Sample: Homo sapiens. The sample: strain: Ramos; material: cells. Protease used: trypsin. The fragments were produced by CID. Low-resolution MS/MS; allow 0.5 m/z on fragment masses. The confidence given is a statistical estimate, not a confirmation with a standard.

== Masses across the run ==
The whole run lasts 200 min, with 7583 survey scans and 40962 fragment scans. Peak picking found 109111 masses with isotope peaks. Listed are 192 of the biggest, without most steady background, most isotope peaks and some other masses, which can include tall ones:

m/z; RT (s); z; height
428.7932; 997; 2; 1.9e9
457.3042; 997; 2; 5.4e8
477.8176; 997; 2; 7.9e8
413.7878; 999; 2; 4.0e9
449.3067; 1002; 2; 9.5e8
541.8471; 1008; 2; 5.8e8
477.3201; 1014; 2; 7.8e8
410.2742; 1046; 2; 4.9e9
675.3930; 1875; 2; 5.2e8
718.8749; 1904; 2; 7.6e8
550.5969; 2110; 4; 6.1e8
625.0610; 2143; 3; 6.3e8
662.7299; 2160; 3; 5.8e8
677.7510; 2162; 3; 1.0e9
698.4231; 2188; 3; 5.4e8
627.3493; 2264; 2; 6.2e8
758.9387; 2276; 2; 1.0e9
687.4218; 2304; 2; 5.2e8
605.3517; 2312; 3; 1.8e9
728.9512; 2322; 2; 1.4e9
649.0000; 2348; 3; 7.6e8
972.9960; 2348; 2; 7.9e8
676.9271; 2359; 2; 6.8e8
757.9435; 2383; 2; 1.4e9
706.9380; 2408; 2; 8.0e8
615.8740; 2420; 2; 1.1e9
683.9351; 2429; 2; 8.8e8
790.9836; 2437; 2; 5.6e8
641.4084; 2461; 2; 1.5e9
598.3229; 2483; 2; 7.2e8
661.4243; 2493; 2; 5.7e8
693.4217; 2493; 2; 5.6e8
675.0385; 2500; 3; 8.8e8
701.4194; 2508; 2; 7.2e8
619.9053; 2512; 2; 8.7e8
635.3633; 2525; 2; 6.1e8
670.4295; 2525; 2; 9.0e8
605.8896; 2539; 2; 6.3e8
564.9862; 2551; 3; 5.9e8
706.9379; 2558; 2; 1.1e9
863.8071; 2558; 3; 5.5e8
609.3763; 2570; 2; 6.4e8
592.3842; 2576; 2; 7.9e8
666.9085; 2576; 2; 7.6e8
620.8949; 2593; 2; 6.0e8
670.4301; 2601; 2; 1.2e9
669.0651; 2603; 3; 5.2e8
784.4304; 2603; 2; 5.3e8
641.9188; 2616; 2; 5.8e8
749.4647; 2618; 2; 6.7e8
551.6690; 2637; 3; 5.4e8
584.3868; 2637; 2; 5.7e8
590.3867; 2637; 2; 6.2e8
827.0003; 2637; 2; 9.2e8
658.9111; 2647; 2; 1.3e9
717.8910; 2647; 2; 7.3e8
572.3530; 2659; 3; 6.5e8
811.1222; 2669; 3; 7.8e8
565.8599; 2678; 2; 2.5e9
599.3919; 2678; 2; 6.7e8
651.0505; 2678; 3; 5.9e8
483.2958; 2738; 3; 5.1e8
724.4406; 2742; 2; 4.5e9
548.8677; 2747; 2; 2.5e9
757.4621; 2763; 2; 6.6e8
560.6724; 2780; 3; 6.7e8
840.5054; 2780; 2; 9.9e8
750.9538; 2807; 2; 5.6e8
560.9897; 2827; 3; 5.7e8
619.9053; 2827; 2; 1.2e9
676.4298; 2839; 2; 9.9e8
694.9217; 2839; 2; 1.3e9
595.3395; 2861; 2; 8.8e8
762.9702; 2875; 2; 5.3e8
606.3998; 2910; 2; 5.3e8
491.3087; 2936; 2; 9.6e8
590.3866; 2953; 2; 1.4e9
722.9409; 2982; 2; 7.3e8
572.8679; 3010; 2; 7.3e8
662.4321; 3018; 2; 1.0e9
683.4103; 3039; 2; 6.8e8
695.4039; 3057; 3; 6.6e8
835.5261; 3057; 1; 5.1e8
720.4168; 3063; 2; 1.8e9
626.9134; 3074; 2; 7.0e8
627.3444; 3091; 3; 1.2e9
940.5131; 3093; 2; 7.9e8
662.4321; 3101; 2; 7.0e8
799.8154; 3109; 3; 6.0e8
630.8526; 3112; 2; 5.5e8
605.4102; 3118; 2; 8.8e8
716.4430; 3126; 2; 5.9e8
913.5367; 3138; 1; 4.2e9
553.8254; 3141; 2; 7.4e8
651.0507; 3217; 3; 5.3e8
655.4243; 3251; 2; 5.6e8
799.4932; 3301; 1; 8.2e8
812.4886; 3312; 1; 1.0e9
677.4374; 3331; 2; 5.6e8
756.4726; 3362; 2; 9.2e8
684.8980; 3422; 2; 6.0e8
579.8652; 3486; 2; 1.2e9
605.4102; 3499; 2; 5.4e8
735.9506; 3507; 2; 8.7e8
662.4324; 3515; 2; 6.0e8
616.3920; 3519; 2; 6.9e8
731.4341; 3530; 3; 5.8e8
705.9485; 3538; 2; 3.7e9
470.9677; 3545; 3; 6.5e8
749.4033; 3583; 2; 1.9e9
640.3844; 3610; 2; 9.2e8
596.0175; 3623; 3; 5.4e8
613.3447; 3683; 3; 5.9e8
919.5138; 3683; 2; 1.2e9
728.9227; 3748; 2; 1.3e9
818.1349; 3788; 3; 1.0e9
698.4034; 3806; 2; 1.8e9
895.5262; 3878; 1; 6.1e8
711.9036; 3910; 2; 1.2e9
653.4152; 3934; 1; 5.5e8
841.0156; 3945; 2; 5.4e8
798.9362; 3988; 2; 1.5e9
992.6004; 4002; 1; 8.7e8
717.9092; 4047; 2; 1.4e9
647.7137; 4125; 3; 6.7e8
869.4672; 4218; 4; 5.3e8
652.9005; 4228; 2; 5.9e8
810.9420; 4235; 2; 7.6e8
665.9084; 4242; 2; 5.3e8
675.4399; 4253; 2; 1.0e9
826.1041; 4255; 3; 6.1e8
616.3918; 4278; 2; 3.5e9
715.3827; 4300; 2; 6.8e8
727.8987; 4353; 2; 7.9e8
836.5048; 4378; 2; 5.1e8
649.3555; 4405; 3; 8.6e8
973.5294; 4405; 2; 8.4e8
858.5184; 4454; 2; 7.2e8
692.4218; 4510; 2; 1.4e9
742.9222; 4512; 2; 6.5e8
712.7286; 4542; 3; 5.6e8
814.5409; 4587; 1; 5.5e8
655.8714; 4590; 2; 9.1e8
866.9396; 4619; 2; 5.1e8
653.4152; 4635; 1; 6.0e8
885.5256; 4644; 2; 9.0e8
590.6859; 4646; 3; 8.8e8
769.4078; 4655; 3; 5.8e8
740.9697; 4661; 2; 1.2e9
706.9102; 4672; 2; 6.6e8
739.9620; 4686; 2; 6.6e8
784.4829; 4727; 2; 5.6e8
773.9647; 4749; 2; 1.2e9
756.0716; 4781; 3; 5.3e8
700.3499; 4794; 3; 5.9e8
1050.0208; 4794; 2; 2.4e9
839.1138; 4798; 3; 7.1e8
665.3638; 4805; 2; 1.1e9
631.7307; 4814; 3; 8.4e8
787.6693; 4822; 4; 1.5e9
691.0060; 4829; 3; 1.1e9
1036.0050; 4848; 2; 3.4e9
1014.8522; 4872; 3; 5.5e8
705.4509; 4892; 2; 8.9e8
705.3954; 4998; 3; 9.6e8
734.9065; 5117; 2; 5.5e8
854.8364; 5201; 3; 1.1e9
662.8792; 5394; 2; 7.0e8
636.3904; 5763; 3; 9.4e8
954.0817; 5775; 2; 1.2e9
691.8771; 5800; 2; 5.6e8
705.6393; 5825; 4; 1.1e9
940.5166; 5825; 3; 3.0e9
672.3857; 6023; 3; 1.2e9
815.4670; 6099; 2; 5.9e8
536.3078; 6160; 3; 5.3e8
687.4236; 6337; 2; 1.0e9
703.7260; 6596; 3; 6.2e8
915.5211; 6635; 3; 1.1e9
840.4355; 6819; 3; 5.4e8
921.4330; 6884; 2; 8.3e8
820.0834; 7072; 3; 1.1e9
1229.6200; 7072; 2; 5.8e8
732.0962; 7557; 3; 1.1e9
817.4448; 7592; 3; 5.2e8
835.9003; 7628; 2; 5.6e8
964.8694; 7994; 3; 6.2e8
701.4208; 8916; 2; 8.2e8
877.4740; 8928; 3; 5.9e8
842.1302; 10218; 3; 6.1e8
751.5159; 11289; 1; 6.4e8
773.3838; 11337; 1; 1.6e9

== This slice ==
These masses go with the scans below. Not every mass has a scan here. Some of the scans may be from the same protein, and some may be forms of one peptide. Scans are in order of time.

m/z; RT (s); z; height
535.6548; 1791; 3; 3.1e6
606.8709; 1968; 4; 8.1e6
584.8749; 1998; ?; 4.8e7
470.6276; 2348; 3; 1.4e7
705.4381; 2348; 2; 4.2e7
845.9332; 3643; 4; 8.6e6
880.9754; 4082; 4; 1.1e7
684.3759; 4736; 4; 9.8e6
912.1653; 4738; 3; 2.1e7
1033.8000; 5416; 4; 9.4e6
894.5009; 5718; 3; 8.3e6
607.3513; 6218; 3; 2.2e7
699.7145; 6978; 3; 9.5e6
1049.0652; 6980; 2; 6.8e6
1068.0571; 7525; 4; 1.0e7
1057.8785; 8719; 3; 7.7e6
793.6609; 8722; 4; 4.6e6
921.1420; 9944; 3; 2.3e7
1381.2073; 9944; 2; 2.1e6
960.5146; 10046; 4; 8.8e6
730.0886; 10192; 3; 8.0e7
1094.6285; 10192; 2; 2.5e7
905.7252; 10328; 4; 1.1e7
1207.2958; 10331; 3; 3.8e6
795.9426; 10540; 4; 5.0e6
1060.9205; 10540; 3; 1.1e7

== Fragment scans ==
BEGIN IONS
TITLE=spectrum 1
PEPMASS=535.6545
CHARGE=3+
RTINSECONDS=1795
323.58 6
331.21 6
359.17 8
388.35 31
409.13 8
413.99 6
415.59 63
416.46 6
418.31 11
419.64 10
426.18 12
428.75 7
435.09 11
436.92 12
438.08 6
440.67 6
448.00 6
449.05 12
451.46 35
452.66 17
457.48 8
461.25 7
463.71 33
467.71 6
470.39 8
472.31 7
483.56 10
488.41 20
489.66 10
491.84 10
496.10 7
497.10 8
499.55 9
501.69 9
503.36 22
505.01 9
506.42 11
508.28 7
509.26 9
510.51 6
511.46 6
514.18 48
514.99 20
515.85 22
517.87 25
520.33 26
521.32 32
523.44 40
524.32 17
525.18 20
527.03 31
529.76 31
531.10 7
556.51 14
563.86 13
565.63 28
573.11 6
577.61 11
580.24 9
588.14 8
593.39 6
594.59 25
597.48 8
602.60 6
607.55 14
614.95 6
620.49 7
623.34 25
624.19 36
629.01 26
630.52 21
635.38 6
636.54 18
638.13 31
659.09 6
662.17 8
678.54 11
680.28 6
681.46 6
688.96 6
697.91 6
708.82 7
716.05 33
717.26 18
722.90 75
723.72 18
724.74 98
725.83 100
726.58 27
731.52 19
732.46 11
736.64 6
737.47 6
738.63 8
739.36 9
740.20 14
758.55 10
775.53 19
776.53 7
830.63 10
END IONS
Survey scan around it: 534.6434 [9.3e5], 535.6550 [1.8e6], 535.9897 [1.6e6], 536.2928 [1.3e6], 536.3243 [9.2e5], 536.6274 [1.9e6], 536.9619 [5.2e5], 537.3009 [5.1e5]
Annotated peaks:
331.21  y3
388.35  b4^2+
415.59  y8^2+
418.31  y4
461.25  b1
488.41  b6^2+
529.76  p-H2O^3+
594.59  b8^2+
630.52  y6
638.13  b9^2+
716.05  b11^2+
731.52  y7
732.46  y7 isotope
775.53  b4
776.53  b4 isotope
830.63  y8
Leading candidate: (tmtpro)-RQGEVTVLSVGR (99%)
Protein: RELT-like protein 1 (RELL1, Q8IUW5)

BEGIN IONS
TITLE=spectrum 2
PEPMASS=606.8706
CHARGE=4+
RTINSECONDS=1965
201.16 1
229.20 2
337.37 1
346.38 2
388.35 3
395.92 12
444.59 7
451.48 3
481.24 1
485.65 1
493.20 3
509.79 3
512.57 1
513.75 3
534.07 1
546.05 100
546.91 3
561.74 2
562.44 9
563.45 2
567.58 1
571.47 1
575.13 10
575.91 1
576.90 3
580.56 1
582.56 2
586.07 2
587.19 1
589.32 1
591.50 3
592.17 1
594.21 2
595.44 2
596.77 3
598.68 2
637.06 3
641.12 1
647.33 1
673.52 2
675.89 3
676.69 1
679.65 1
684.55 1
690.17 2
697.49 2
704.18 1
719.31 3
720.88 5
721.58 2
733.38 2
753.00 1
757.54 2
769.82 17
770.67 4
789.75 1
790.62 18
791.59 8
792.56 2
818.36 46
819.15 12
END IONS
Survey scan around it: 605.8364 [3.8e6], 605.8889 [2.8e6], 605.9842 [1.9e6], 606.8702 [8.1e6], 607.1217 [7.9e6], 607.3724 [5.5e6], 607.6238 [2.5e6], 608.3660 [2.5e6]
Annotated peaks:
229.20  b2
395.92  b4^2+
546.05  y13^3+
576.90  b8^2+
637.06  y9^2+
720.88  y11^2+
769.82  y12^2+
790.62  b4
791.59  b4 isotope
818.36  y13^2+
Leading candidate: VEEK(tmtpro)PPPAPSIATK(tmtpro)PVR (85%)
Protein: Protein PRRC2C (PRRC2C, Q9Y520)

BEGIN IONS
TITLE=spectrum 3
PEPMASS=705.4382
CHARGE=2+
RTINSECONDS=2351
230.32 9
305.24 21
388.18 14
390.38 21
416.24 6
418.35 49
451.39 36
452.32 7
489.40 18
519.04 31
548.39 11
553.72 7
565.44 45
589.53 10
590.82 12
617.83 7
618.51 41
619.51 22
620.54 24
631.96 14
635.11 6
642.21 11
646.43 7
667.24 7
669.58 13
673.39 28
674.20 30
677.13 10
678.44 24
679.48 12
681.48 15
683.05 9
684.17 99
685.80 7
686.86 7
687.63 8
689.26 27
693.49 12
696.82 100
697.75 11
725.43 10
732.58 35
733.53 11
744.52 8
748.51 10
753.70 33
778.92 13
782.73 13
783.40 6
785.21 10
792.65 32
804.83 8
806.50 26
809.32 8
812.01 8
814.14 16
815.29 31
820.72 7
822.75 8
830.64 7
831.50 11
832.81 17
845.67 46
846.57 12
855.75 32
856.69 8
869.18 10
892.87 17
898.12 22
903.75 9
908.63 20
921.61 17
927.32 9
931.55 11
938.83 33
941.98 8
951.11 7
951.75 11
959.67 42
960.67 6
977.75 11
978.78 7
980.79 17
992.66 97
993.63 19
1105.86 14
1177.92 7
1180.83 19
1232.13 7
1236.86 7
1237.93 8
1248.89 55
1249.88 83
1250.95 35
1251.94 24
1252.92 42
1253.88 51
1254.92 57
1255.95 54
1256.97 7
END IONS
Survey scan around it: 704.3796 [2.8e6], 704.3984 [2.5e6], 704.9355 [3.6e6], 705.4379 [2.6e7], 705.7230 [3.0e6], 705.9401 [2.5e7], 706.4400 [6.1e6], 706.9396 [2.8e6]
Annotated peaks:
390.38  a1
418.35  b1
451.39  y1
452.32  y1 isotope
489.40  b2
565.44  y2
618.51  b3
619.51  b3 isotope
678.44  y3
679.48  y3 isotope
696.82  p-H2O^2+
732.58  b4
733.53  b4 isotope
792.65  y4
845.67  b5
846.57  b5 isotope
921.61  y5
959.67  b6
960.67  b6 isotope
992.66  y6
993.63  y6 isotope
Leading candidate: (tmtpro)-LAENINK(tmtpro) (99%)
Protein: Protein NPAT (NPAT, Q14207)

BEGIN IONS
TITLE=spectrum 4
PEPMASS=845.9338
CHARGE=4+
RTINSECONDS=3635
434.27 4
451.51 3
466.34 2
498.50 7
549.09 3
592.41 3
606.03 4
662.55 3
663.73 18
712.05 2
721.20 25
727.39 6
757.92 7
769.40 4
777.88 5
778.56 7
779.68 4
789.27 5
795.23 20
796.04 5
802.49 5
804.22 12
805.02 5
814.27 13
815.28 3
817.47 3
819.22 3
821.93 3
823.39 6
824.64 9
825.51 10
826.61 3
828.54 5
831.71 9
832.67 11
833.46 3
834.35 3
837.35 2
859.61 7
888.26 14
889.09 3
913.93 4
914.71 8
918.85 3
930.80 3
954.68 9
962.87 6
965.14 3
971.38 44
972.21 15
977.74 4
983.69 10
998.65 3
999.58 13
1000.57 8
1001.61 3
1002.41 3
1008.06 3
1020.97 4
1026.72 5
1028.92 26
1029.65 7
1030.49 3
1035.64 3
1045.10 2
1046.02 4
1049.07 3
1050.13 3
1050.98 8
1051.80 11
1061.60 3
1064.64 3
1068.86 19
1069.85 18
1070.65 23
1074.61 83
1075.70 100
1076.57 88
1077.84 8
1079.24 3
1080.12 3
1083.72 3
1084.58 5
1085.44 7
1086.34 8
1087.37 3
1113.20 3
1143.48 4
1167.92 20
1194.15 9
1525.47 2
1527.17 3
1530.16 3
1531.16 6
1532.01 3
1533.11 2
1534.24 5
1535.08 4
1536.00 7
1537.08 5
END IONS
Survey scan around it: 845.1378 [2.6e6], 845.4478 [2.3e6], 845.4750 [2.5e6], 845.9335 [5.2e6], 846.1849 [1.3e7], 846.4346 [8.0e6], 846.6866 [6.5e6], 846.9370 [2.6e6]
Annotated peaks:
434.27  b1
592.41  y4
663.73  b6^2+
721.20  b7^2+
804.22  y14^2+
832.67  y15^2+
888.26  b10^2+
913.93  y16^2+
971.38  y17^2+
999.58  y8
1000.57  y8 isotope
1028.92  y18^2+
1086.34  y19^2+
Leading candidate: (tmtpro)-EK(tmtpro)ETNDDNYGPGPSLRPPNVAC(cam)WR (99%)
Protein: Protein PRRC2C (PRRC2C, Q9Y520)

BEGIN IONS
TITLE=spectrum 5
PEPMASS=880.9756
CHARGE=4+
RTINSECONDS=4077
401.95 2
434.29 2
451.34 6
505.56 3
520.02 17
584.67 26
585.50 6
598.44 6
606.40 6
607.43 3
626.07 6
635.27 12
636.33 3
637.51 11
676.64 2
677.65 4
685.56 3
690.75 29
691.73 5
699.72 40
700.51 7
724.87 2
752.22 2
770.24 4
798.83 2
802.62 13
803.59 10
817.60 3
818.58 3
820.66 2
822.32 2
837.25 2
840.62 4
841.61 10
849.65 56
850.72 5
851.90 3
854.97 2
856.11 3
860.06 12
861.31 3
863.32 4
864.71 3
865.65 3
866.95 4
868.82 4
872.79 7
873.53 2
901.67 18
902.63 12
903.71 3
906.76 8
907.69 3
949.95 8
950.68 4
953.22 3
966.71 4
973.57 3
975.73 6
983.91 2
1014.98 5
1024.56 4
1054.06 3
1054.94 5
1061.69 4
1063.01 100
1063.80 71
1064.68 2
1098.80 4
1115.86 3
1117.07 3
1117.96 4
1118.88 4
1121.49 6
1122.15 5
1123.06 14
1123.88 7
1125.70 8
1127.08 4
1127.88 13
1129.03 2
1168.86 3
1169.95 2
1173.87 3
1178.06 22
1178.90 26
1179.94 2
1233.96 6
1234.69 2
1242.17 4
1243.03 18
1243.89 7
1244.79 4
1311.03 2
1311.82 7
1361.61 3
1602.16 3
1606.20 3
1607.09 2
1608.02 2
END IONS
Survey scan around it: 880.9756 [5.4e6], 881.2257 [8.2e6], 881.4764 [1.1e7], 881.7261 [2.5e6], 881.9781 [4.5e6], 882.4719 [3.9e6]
Annotated peaks:
434.29  b1
451.34  y1
520.02  b7^2+
584.67  b8^2+
598.44  y2
606.40  b3
607.43  b3 isotope
635.27  b9^2+
699.72  b10^2+
802.62  b5
856.11  b13^2+
901.67  b6
902.63  b6 isotope
1063.01  y17^2+
1127.08  y18^2+
1178.06  y19^2+
1242.17  y20^2+
1243.03  b21-H2O^2+
Leading candidate: (tmtpro)-EATPVVHETEPESGSQPRPAVLSGYFK(tmtpro) (99%)
Protein: Protein PRRC2C (PRRC2C, Q9Y520)

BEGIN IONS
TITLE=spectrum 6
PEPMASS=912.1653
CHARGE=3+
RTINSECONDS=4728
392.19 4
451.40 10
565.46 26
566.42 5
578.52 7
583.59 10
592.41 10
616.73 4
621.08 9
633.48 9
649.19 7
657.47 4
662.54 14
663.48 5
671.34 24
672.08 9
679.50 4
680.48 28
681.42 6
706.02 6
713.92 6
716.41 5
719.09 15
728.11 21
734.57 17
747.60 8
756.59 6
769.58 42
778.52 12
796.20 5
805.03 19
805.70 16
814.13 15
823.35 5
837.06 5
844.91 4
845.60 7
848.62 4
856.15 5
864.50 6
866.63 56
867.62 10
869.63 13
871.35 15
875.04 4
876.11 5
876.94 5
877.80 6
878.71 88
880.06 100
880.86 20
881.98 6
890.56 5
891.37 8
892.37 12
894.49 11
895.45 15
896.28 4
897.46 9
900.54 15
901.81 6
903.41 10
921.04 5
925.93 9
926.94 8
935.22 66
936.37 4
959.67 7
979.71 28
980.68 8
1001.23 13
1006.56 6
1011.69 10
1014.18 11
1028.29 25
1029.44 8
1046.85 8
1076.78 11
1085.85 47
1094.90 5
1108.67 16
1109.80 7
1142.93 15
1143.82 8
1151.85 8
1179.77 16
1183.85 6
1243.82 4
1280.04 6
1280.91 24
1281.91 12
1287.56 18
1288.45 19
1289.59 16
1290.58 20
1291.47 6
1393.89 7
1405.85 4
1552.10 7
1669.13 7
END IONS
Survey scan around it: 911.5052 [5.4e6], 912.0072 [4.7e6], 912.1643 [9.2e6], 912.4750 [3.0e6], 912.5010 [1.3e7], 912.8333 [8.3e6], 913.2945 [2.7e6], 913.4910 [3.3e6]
Annotated peaks:
451.40  y1
565.46  y2
566.42  y2 isotope
592.41  b8^2+
621.08  b9^2+
633.48  b3
662.54  y3-H2O or b10-H2O^2+
671.34  b10^2+
680.48  y3
681.42  y3 isotope
719.09  b11-H2O^2+
728.11  b11^2+
734.57  b4
769.58  b12-H2O^2+
778.52  b12^2+
805.03  b13-H2O^2+
814.13  b13^2+
848.62  y4-H2O
866.63  y4
867.62  y4 isotope
869.63  b14-H2O^2+
878.71  b14^2+
935.22  b15^2+
959.67  b6
979.71  y5
980.68  y5 isotope
1001.23  y15^2+
1028.29  b16^2+
1046.85  b7
1076.78  b17-H2O^2+
1085.85  b17^2+
1108.67  y6
1109.80  y6 isotope
1142.93  b18^2+
1179.77  y7
1183.85  b8
1280.91  y8
1281.91  y8 isotope
1393.89  y9
1552.10  y11
Leading candidate: (tmtpro)-SIQTPQSHGTLTAELWDNK(tmtpro) (99%)
Protein: Protein PRRC2C (PRRC2C, Q9Y520)

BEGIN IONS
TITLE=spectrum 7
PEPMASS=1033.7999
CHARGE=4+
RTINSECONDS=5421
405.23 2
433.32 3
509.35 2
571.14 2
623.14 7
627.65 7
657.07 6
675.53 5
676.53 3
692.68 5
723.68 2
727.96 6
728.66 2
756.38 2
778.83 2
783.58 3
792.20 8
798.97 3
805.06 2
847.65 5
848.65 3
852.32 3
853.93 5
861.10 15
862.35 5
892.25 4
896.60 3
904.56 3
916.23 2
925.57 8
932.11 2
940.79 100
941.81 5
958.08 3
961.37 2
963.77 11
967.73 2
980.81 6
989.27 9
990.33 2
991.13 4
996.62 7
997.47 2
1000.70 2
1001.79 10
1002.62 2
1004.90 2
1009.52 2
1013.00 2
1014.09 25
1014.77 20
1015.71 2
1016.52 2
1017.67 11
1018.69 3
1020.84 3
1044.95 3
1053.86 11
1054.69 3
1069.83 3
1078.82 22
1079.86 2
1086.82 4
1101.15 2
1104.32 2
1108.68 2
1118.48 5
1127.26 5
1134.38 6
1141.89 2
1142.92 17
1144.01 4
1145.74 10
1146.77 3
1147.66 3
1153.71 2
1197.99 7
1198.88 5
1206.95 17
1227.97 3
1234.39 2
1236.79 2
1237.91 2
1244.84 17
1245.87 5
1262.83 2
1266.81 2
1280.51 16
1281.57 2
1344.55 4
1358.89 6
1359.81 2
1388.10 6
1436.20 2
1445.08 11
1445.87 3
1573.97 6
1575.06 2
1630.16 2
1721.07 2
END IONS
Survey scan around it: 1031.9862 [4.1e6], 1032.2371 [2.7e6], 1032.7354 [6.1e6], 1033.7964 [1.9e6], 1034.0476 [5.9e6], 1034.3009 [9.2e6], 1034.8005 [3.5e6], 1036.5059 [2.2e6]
Annotated peaks:
433.32  b1
675.53  b4
676.53  b4 isotope
792.20  y9^2+
847.65  b6
861.10  b14^2+
904.56  b7
940.79  y12^2+
963.77  y20^3+
989.27  b16^2+
1000.70  b8-NH3
1014.09  y13^2+
1017.67  b8
1018.69  b8 isotope
1053.86  b17^2+
1078.82  y14^2+
1127.26  b18^2+
1142.92  y15^2+
1145.74  b9
1146.77  b9 isotope
1206.95  y16^2+
1244.84  b10
1245.87  b10 isotope
1280.51  y17^2+
1344.55  y18^2+
1358.89  b11
1359.81  b11 isotope
1388.10  y19^2+
1445.08  y20^2+
1573.97  b13
1575.06  b13 isotope
1721.07  b14
Leading candidate: (tmtpro)-QGGQGDGIQVNSQFQQEFPSLQAAGDQEK(tmtpro)K(tmtpro) (99%)
Protein: Protein PRRC2C (PRRC2C, Q9Y520)

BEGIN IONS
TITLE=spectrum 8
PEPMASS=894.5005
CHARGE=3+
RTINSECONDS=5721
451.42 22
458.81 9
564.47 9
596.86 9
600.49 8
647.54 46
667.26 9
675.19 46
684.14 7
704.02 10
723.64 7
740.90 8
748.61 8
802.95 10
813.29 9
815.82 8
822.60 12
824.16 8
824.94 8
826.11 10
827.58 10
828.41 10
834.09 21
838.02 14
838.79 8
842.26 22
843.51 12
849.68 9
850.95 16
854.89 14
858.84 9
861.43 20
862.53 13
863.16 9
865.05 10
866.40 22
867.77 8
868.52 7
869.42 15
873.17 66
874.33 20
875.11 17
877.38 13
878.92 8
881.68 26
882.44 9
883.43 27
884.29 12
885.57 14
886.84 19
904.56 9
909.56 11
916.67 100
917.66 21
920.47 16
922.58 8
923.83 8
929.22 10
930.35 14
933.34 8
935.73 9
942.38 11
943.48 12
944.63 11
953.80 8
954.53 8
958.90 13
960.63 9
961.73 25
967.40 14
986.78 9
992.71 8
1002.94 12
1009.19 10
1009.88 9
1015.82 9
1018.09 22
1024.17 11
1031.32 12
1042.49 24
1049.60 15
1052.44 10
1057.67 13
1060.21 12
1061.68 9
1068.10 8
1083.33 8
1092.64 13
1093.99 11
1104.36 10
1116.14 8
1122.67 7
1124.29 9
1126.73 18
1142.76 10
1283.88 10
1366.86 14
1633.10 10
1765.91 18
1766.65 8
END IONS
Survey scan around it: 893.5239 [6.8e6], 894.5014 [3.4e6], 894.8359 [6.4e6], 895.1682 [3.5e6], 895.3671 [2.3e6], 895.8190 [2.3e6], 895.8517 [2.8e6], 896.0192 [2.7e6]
Annotated peaks:
451.42  y1
647.54  y3
675.19  b11-H2O^2+
684.14  b11^2+
723.64  b4
740.90  b12^2+
748.61  y4
822.60  b5
824.94  b14-H2O^2+
834.09  b14^2+
858.84  y14^2+
883.43  b15^2+
909.56  b6
916.67  y6
917.66  y6 isotope
1015.82  y7
1018.09  b18^2+
1116.14  b20^2+
1126.73  y8-H2O
1366.86  b11
1765.91  b15
Leading candidate: (tmtpro)-SLMSVSGAETVNGEVPATPVK(tmtpro) (99%)
Protein: RELT-like protein 1 (RELL1, Q8IUW5)

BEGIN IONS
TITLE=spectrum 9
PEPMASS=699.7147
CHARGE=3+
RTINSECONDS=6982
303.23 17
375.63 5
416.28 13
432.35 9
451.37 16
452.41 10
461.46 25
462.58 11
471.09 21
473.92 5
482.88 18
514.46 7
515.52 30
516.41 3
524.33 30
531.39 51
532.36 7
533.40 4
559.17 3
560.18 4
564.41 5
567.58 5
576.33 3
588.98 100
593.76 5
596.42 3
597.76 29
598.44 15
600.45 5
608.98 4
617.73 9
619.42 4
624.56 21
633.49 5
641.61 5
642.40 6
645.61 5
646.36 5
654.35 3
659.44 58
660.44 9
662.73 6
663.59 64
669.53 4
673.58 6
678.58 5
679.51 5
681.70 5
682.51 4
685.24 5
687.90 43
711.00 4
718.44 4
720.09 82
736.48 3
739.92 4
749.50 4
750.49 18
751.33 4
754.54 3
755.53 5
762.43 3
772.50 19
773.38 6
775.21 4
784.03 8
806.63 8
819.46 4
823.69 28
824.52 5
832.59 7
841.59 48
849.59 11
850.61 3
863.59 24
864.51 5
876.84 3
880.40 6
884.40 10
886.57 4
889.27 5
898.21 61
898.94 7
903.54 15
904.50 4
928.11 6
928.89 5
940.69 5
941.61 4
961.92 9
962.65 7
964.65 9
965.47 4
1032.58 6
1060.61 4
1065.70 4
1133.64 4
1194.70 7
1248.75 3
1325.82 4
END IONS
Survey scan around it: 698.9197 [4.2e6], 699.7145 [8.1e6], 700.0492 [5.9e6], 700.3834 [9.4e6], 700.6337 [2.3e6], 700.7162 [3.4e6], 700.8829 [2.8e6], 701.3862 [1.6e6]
Annotated peaks:
303.23  y2
416.28  y3
432.35  b6^2+
482.88  b7^2+
524.33  b8-H2O^2+
531.39  y4
588.98  b9-H2O^2+
597.76  b9^2+
617.73  y10^2+
619.42  b4-H2O
642.40  y5-NH3
659.44  y5
660.44  y5 isotope
663.59  b10^2+
720.09  b11^2+
750.49  b5
751.33  b5 isotope
772.50  y6
773.38  y6 isotope
784.03  b12^2+
841.59  b13^2+
863.59  b6
864.51  b6 isotope
898.21  b14^2+
903.54  y7
904.50  y7 isotope
961.92  b15^2+
964.65  b7
965.47  b7 isotope
1032.58  y8
1065.70  b8
1133.64  y9
1194.70  b9
1325.82  b10
Leading candidate: (tmtpro)-SASSLITTEMLQDIQR (99%)
Protein: Protein NPAT (NPAT, Q14207)

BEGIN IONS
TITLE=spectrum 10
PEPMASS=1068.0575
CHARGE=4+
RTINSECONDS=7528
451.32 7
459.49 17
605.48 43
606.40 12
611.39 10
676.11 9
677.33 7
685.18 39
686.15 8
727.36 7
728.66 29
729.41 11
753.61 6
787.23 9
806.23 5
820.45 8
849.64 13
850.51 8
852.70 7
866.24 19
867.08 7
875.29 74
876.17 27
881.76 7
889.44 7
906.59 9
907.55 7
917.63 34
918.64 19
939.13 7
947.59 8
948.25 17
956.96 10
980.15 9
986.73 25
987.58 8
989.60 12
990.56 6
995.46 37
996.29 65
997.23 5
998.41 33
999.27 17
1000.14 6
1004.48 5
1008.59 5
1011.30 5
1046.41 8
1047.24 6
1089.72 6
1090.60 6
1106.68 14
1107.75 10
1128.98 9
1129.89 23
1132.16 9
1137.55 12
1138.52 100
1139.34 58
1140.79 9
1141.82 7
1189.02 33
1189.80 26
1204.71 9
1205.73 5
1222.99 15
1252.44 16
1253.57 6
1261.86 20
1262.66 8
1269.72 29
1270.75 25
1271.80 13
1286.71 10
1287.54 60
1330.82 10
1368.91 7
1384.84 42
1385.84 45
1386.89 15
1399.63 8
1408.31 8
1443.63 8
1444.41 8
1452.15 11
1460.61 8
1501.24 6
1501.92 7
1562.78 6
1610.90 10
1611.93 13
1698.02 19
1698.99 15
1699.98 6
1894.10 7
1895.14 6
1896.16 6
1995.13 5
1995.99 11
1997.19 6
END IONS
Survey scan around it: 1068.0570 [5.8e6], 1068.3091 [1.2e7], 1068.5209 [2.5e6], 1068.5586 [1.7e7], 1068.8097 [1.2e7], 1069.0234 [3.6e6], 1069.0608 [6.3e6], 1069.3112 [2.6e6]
Annotated peaks:
451.32  y1
459.49  y7^2+
605.48  y3
685.18  y12^2+
728.66  y13^2+
820.45  y6
849.64  b13^2+
875.29  y16^2+
889.44  b6-NH3
906.59  b6
907.55  b6 isotope
917.63  y7
918.64  y7 isotope
986.73  y19-H2O^2+ or y8-H2O
995.46  y19^2+
1106.68  b8
1107.75  b8 isotope
1138.52  y22^2+
1140.79  b19^2+
1189.02  y23^2+ or b20^2+
1252.44  b22-H2O^2+
1269.72  b9
1270.75  b9 isotope
1271.80  y11
1286.71  y25^2+
1368.91  y12
1384.84  b10
1385.84  y27-H2O^2+
1443.63  y28^2+
1610.90  b12
1698.02  b13
1698.99  b13 isotope
1894.10  b15
1895.14  b15 isotope
1995.13  b16
Leading candidate: (tmtpro)-AMVADNSLYDPESPVTPSTPGSPPVSPGPLSPGGTPGK(tmtpro) (99%)
Protein: RELT-like protein 1 (RELL1, Q8IUW5)

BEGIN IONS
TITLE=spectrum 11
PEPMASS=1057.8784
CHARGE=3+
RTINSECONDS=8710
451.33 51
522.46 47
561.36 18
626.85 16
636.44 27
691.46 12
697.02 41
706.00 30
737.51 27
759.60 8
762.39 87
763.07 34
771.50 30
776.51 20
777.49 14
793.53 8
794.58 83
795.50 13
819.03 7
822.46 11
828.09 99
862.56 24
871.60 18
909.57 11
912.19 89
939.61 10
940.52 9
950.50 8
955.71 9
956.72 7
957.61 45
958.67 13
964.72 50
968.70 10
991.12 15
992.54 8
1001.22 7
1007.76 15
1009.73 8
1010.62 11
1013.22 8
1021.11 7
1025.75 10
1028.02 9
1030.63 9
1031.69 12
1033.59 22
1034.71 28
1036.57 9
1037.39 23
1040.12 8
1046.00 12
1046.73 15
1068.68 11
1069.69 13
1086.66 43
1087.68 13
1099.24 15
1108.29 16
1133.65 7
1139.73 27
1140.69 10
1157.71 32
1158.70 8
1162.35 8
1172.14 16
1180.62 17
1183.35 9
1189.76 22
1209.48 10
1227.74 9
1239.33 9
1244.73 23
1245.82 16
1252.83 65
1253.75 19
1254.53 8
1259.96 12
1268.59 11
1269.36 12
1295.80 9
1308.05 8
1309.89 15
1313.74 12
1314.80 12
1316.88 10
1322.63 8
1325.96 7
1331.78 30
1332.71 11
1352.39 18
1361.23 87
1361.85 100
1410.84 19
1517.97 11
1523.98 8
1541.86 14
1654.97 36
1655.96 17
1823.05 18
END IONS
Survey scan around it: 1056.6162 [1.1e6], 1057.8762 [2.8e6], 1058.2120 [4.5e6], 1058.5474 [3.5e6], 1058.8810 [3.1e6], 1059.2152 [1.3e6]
Annotated peaks:
451.33  y1
522.46  y2
636.44  y3
691.46  b4
737.51  y4
759.60  y12^2+
762.39  b12-H2O^2+
771.50  b12^2+
776.51  y5-H2O
794.58  y5
795.50  y5 isotope
819.03  b13-H2O^2+
822.46  b5
828.09  b13^2+
862.56  b14-H2O^2+
871.60  b14^2+
909.57  b6
912.19  b15-H2O^2+
939.61  y6-H2O
955.71  b16-H2O^2+
957.61  y6
958.67  y6 isotope
964.72  b16^2+
992.54  b7-H2O
1010.62  b7
1034.71  b18-H2O^2+
1068.68  y7-H2O
1086.66  y7
1087.68  y7 isotope
1099.24  b19-H2O^2+
1108.29  b19^2+
1139.73  b8 or y8-H2O
1157.71  y8
1158.70  y8 isotope
1180.62  b20-H2O^2+
1189.76  b20^2+
1227.74  y9-NH3
1244.73  y9
1245.82  y9 isotope
1252.83  b9
1253.75  b9 isotope
1309.89  b10
1313.74  y10-H2O
1316.88  b23-H2O^2+
1325.96  b23^2+
1331.78  y10
1332.71  y10 isotope
1352.39  b24-H2O^2+
1361.23  b24^2+
1410.84  b11
1517.97  y12
1541.86  b12
1654.97  b13
1655.96  b13 isotope
1823.05  b15-H2O
Leading candidate: (tmtpro)-AVSEMSTEIGTMISVSSAEYGTNAK(tmtpro) (99%)
Protein: Protein PRRC2C (PRRC2C, Q9Y520)

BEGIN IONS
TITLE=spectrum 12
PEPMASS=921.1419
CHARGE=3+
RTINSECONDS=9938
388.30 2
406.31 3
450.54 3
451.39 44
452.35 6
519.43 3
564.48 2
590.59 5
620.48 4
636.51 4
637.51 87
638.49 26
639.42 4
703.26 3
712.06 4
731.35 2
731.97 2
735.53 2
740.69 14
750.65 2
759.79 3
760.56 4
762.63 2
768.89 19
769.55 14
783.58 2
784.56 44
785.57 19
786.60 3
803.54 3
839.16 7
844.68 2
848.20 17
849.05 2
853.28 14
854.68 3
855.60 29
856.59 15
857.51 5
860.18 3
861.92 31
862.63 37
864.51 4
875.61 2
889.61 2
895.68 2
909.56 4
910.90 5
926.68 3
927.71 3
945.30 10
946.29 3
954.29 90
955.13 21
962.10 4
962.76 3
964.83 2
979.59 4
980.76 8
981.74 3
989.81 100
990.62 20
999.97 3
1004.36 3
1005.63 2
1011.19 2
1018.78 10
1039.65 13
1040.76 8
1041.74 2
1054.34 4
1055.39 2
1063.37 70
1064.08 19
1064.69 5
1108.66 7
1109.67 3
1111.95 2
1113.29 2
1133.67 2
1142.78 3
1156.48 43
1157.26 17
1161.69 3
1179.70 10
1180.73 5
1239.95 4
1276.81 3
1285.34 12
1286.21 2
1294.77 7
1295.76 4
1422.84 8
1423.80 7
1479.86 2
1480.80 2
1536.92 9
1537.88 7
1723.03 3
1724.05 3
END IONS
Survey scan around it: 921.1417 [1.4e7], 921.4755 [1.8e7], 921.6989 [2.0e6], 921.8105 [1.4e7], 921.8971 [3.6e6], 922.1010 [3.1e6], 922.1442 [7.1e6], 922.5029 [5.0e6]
Annotated peaks:
406.31  b1
451.39  y1
452.35  y1 isotope
519.43  b2
637.51  y2
638.49  y2 isotope
712.06  b10^2+
735.53  b4
740.69  b11^2+
768.89  b12^2+
784.56  y3
785.57  y3 isotope
855.60  y4
856.59  y4 isotope
861.92  b13^2+
864.51  b5
926.68  y5
945.30  b15-H2O^2+
954.29  b15^2+
979.59  b6
980.76  b16-H2O^2+
989.81  b16^2+
1039.65  y6
1040.76  y6 isotope
1063.37  b17^2+
1108.66  b7
1109.67  b7 isotope
1156.48  b18^2+
1161.69  b8-H2O
1179.70  b8
1180.73  b8 isotope
1294.77  b9
1295.76  b9 isotope
1422.84  b10
1423.80  b10 isotope
1479.86  b11
1480.80  b11 isotope
1536.92  b12
1537.88  b12 isotope
Leading candidate: (tmtpro)-TLTDEDEADQGGWLAAFWK(tmtpro) (99%)
Protein: RNA cytidine acetyltransferase (NAT10, Q9H0A0)

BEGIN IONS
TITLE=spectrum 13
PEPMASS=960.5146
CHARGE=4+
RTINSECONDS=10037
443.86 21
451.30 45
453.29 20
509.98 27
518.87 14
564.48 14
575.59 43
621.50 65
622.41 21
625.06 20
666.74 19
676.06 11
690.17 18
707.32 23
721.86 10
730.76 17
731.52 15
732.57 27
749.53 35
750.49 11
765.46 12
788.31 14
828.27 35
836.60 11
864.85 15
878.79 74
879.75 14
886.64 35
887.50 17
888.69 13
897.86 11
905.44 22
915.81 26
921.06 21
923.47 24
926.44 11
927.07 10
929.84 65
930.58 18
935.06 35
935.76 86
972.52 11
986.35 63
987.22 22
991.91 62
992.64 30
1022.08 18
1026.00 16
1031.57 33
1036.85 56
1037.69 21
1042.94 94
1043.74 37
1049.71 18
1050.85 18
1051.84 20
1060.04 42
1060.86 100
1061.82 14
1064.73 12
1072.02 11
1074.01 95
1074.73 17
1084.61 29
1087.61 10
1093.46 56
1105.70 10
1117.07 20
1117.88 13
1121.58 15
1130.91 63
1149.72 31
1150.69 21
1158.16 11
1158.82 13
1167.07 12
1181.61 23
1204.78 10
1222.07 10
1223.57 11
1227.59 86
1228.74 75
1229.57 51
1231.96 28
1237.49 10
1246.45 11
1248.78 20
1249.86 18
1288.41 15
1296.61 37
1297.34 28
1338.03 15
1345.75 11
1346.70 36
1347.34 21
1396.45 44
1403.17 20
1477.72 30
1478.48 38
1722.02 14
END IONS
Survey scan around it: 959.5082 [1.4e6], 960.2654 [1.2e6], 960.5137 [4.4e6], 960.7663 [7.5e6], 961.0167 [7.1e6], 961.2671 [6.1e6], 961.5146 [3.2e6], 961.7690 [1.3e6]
Annotated peaks:
443.86  y5^2+
451.30  y1
564.48  y2
621.50  y3
690.17  y9^2+
707.32  y15^3+
732.57  y4-NH3
749.53  y4
750.49  y4 isotope
765.46  b4
828.27  y11^2+
836.60  b5
864.85  y19^3+
878.79  y12^2+
886.64  y5
887.50  y5 isotope
905.44  b6-H2O
923.47  b6
929.84  b14^2+
986.35  b15^2+
991.91  y14^2+
1042.94  b16^2+
1049.71  y6
1060.04  y15^2+
1093.46  b17^2+
1117.07  y16^2+
1149.72  b8
1150.69  b8 isotope
1167.07  b18^2+
1181.61  y17^2+
1248.78  b9
1249.86  b9 isotope
1296.61  y19^2+
1345.75  y20^2+
1477.72  b23^2+
Leading candidate: (tmtpro)-ANC(cam)DASLIVTEELHLITFETEVYHQGLK(tmtpro) (99%)
Protein: Signal transducer and activator of transcription 3 (STAT3, P40763)

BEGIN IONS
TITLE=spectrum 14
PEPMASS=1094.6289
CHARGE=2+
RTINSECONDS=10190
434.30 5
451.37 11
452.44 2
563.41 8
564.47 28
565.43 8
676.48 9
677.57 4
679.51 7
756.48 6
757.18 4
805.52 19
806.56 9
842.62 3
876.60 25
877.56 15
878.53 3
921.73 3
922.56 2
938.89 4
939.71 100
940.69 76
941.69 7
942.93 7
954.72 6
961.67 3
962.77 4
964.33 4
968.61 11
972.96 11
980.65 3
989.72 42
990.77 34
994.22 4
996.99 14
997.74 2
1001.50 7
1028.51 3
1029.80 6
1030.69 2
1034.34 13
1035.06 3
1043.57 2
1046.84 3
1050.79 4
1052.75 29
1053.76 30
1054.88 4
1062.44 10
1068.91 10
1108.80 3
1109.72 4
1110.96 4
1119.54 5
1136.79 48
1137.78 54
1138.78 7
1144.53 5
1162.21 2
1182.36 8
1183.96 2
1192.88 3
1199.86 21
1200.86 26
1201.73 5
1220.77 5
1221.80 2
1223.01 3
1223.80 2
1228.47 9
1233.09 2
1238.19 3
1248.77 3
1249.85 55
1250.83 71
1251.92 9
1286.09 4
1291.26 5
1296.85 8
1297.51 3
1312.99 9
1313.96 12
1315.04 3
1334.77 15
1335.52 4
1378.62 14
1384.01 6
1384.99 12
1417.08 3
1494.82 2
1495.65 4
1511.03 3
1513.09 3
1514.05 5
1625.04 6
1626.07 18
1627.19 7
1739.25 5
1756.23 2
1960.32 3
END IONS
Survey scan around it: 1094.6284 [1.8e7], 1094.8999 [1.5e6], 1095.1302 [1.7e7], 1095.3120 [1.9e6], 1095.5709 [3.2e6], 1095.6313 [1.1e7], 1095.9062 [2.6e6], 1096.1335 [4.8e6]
Annotated peaks:
434.30  b1
451.37  y1
452.44  y1 isotope
563.41  b2
564.47  y2
565.43  y2 isotope
676.48  b3
677.57  b3 isotope
679.51  y3
757.18  y10^2+
805.52  b4
806.56  b4 isotope
842.62  y4
876.60  b5
877.56  b5 isotope
921.73  y5-H2O
939.71  y5
940.69  y5 isotope
961.67  a6
989.72  b6
1052.75  y6
1136.79  b7
1199.86  y7
1249.85  b8
1312.99  y8
1384.01  y9
1513.09  y10
1625.04  b11
1626.07  y11
1627.19  y11 isotope
Leading candidate: (tmtpro)-EELEALFLPYDLK(tmtpro) (99%)
Protein: RNA cytidine acetyltransferase (NAT10, Q9H0A0)

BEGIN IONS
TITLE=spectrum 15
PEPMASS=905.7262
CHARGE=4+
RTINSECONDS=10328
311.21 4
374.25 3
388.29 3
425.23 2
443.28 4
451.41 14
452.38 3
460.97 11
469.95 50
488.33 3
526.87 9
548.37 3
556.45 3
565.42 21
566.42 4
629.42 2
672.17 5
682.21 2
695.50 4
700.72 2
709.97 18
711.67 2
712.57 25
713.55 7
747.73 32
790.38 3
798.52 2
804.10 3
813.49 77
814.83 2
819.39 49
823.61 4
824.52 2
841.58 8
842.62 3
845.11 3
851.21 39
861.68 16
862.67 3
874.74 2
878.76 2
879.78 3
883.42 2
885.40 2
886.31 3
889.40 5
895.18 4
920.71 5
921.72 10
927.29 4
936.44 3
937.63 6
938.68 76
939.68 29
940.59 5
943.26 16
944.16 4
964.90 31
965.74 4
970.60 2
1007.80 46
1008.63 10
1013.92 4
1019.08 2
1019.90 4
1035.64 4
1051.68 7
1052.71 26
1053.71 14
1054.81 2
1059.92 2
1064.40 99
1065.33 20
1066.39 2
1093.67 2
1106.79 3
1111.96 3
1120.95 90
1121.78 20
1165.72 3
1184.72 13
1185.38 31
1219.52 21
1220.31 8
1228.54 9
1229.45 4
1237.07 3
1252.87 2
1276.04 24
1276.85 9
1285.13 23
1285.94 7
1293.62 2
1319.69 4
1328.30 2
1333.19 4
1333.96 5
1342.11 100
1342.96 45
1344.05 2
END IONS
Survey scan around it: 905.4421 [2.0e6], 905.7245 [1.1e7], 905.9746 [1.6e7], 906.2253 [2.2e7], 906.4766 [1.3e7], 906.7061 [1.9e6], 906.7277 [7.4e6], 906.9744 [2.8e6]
Annotated peaks:
451.41  y1
452.38  y1 isotope
469.95  y5^2+
526.87  y6^2+
565.42  y2
566.42  y2 isotope
712.57  y3
713.55  y3 isotope
747.73  b10^2+ or y10^2+
823.61  y4-H2O
841.58  y4
842.62  y4 isotope
861.68  b12^2+
921.72  y5-NH3
938.68  y5
939.68  y5 isotope
943.26  b13^2+
1007.80  y14^2+ or b14^2+
1052.71  y6
1053.71  y6 isotope
1064.40  y15^2+ or b15^2+
1120.95  b16^2+
1165.72  y7
1184.72  b17^2+
1228.54  b18^2+
1276.04  b19-H2O^2+
1285.13  b19^2+
1342.11  b20^2+
Leading candidate: (tmtpro)-GFDALQYQEHLDYEIIQSLNPEFNK(tmtpro) (99%)
Protein: RNA cytidine acetyltransferase (NAT10, Q9H0A0)

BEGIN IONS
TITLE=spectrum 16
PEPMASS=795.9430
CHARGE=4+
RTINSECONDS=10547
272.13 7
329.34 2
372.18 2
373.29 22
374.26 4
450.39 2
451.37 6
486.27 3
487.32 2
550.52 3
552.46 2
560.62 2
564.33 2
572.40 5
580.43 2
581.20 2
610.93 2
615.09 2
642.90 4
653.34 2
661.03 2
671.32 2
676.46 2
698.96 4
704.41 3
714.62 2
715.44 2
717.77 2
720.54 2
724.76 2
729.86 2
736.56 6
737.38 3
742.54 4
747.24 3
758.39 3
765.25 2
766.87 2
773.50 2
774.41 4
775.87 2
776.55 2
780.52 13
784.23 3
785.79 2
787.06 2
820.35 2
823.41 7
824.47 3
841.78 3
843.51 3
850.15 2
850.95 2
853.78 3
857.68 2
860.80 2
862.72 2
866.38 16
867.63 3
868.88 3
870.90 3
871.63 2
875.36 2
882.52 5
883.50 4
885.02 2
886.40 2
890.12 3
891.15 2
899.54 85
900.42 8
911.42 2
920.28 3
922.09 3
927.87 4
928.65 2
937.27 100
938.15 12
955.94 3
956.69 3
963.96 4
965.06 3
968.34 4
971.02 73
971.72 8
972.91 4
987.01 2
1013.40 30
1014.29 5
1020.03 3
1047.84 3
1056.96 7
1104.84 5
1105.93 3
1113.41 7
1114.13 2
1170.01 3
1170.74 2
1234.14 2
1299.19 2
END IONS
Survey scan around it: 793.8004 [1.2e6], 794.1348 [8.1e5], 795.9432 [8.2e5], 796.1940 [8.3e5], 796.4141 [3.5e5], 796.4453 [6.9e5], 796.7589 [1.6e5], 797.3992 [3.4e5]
Annotated peaks:
272.13  y2
373.29  y3
374.26  y3 isotope
486.27  y4
843.51  y7
956.69  y8
1013.40  b16^2+
Leading candidate: (tmtpro)-VLETPQEIHTVSSEAVSLLEEVITPR (99%)
Protein: RNA cytidine acetyltransferase (NAT10, Q9H0A0)

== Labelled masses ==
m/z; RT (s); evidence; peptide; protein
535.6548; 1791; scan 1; (tmtpro)-RQGEVTVLSVGR; RELL1
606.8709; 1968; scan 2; VEEK(tmtpro)PPPAPSIATK(tmtpro)PVR; PRRC2C
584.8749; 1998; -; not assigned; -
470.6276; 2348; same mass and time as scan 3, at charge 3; (tmtpro)-LAENINK(tmtpro); NPAT
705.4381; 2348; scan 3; (tmtpro)-LAENINK(tmtpro); NPAT
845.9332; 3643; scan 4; (tmtpro)-EK(tmtpro)ETNDDNYGPGPSLRPPNVAC(cam)WR; PRRC2C
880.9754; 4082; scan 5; (tmtpro)-EATPVVHETEPESGSQPRPAVLSGYFK(tmtpro); PRRC2C
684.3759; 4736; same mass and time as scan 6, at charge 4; (tmtpro)-SIQTPQSHGTLTAELWDNK(tmtpro); PRRC2C
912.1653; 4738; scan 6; (tmtpro)-SIQTPQSHGTLTAELWDNK(tmtpro); PRRC2C
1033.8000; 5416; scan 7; (tmtpro)-QGGQGDGIQVNSQFQQEFPSLQAAGDQEK(tmtpro)K(tmtpro); PRRC2C
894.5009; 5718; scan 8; (tmtpro)-SLMSVSGAETVNGEVPATPVK(tmtpro); RELL1
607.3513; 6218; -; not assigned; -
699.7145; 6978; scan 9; (tmtpro)-SASSLITTEMLQDIQR; NPAT
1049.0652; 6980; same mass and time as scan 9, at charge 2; (tmtpro)-SASSLITTEMLQDIQR; NPAT
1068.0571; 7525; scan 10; (tmtpro)-AMVADNSLYDPESPVTPSTPGSPPVSPGPLSPGGTPGK(tmtpro); RELL1
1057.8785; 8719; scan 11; (tmtpro)-AVSEMSTEIGTMISVSSAEYGTNAK(tmtpro); PRRC2C
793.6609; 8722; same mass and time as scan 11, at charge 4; (tmtpro)-AVSEMSTEIGTMISVSSAEYGTNAK(tmtpro); PRRC2C
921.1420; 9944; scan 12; (tmtpro)-TLTDEDEADQGGWLAAFWK(tmtpro); NAT10
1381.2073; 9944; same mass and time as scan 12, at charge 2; (tmtpro)-TLTDEDEADQGGWLAAFWK(tmtpro); NAT10
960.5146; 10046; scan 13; (tmtpro)-ANC(cam)DASLIVTEELHLITFETEVYHQGLK(tmtpro); STAT3
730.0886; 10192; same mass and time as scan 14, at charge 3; (tmtpro)-EELEALFLPYDLK(tmtpro); NAT10
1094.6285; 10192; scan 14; (tmtpro)-EELEALFLPYDLK(tmtpro); NAT10
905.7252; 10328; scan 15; (tmtpro)-GFDALQYQEHLDYEIIQSLNPEFNK(tmtpro); NAT10
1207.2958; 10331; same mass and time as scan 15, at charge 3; (tmtpro)-GFDALQYQEHLDYEIIQSLNPEFNK(tmtpro); NAT10
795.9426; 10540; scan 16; (tmtpro)-VLETPQEIHTVSSEAVSLLEEVITPR; NAT10
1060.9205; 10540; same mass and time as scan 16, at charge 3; (tmtpro)-VLETPQEIHTVSSEAVSLLEEVITPR; NAT10

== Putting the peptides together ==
- Scans 1, 8 and 10: 3 peptides of RELT-like protein 1 (RELL1, Q8IUW5). These scans cover residues 136-173, 216-227 and 244-264 of its 271 residues.
- Scans 2, 4, 5, 6, 7 and 11: 6 peptides of Protein PRRC2C (PRRC2C, Q9Y520). These scans cover residues 126-179, 639-665, 1977-1995, 2160-2184 and 2864-2880 of its 2896 residues.
- Scans 3 and 9: 2 peptides of Protein NPAT (NPAT, Q14207). These scans cover residues 263-269 and 1237-1252 of its 1427 residues.
- Scans 12, 14, 15 and 16: 4 peptides of RNA cytidine acetyltransferase (NAT10, Q9H0A0). These scans cover residues 329-353, 663-688, 751-769 and 811-823 of its 1025 residues.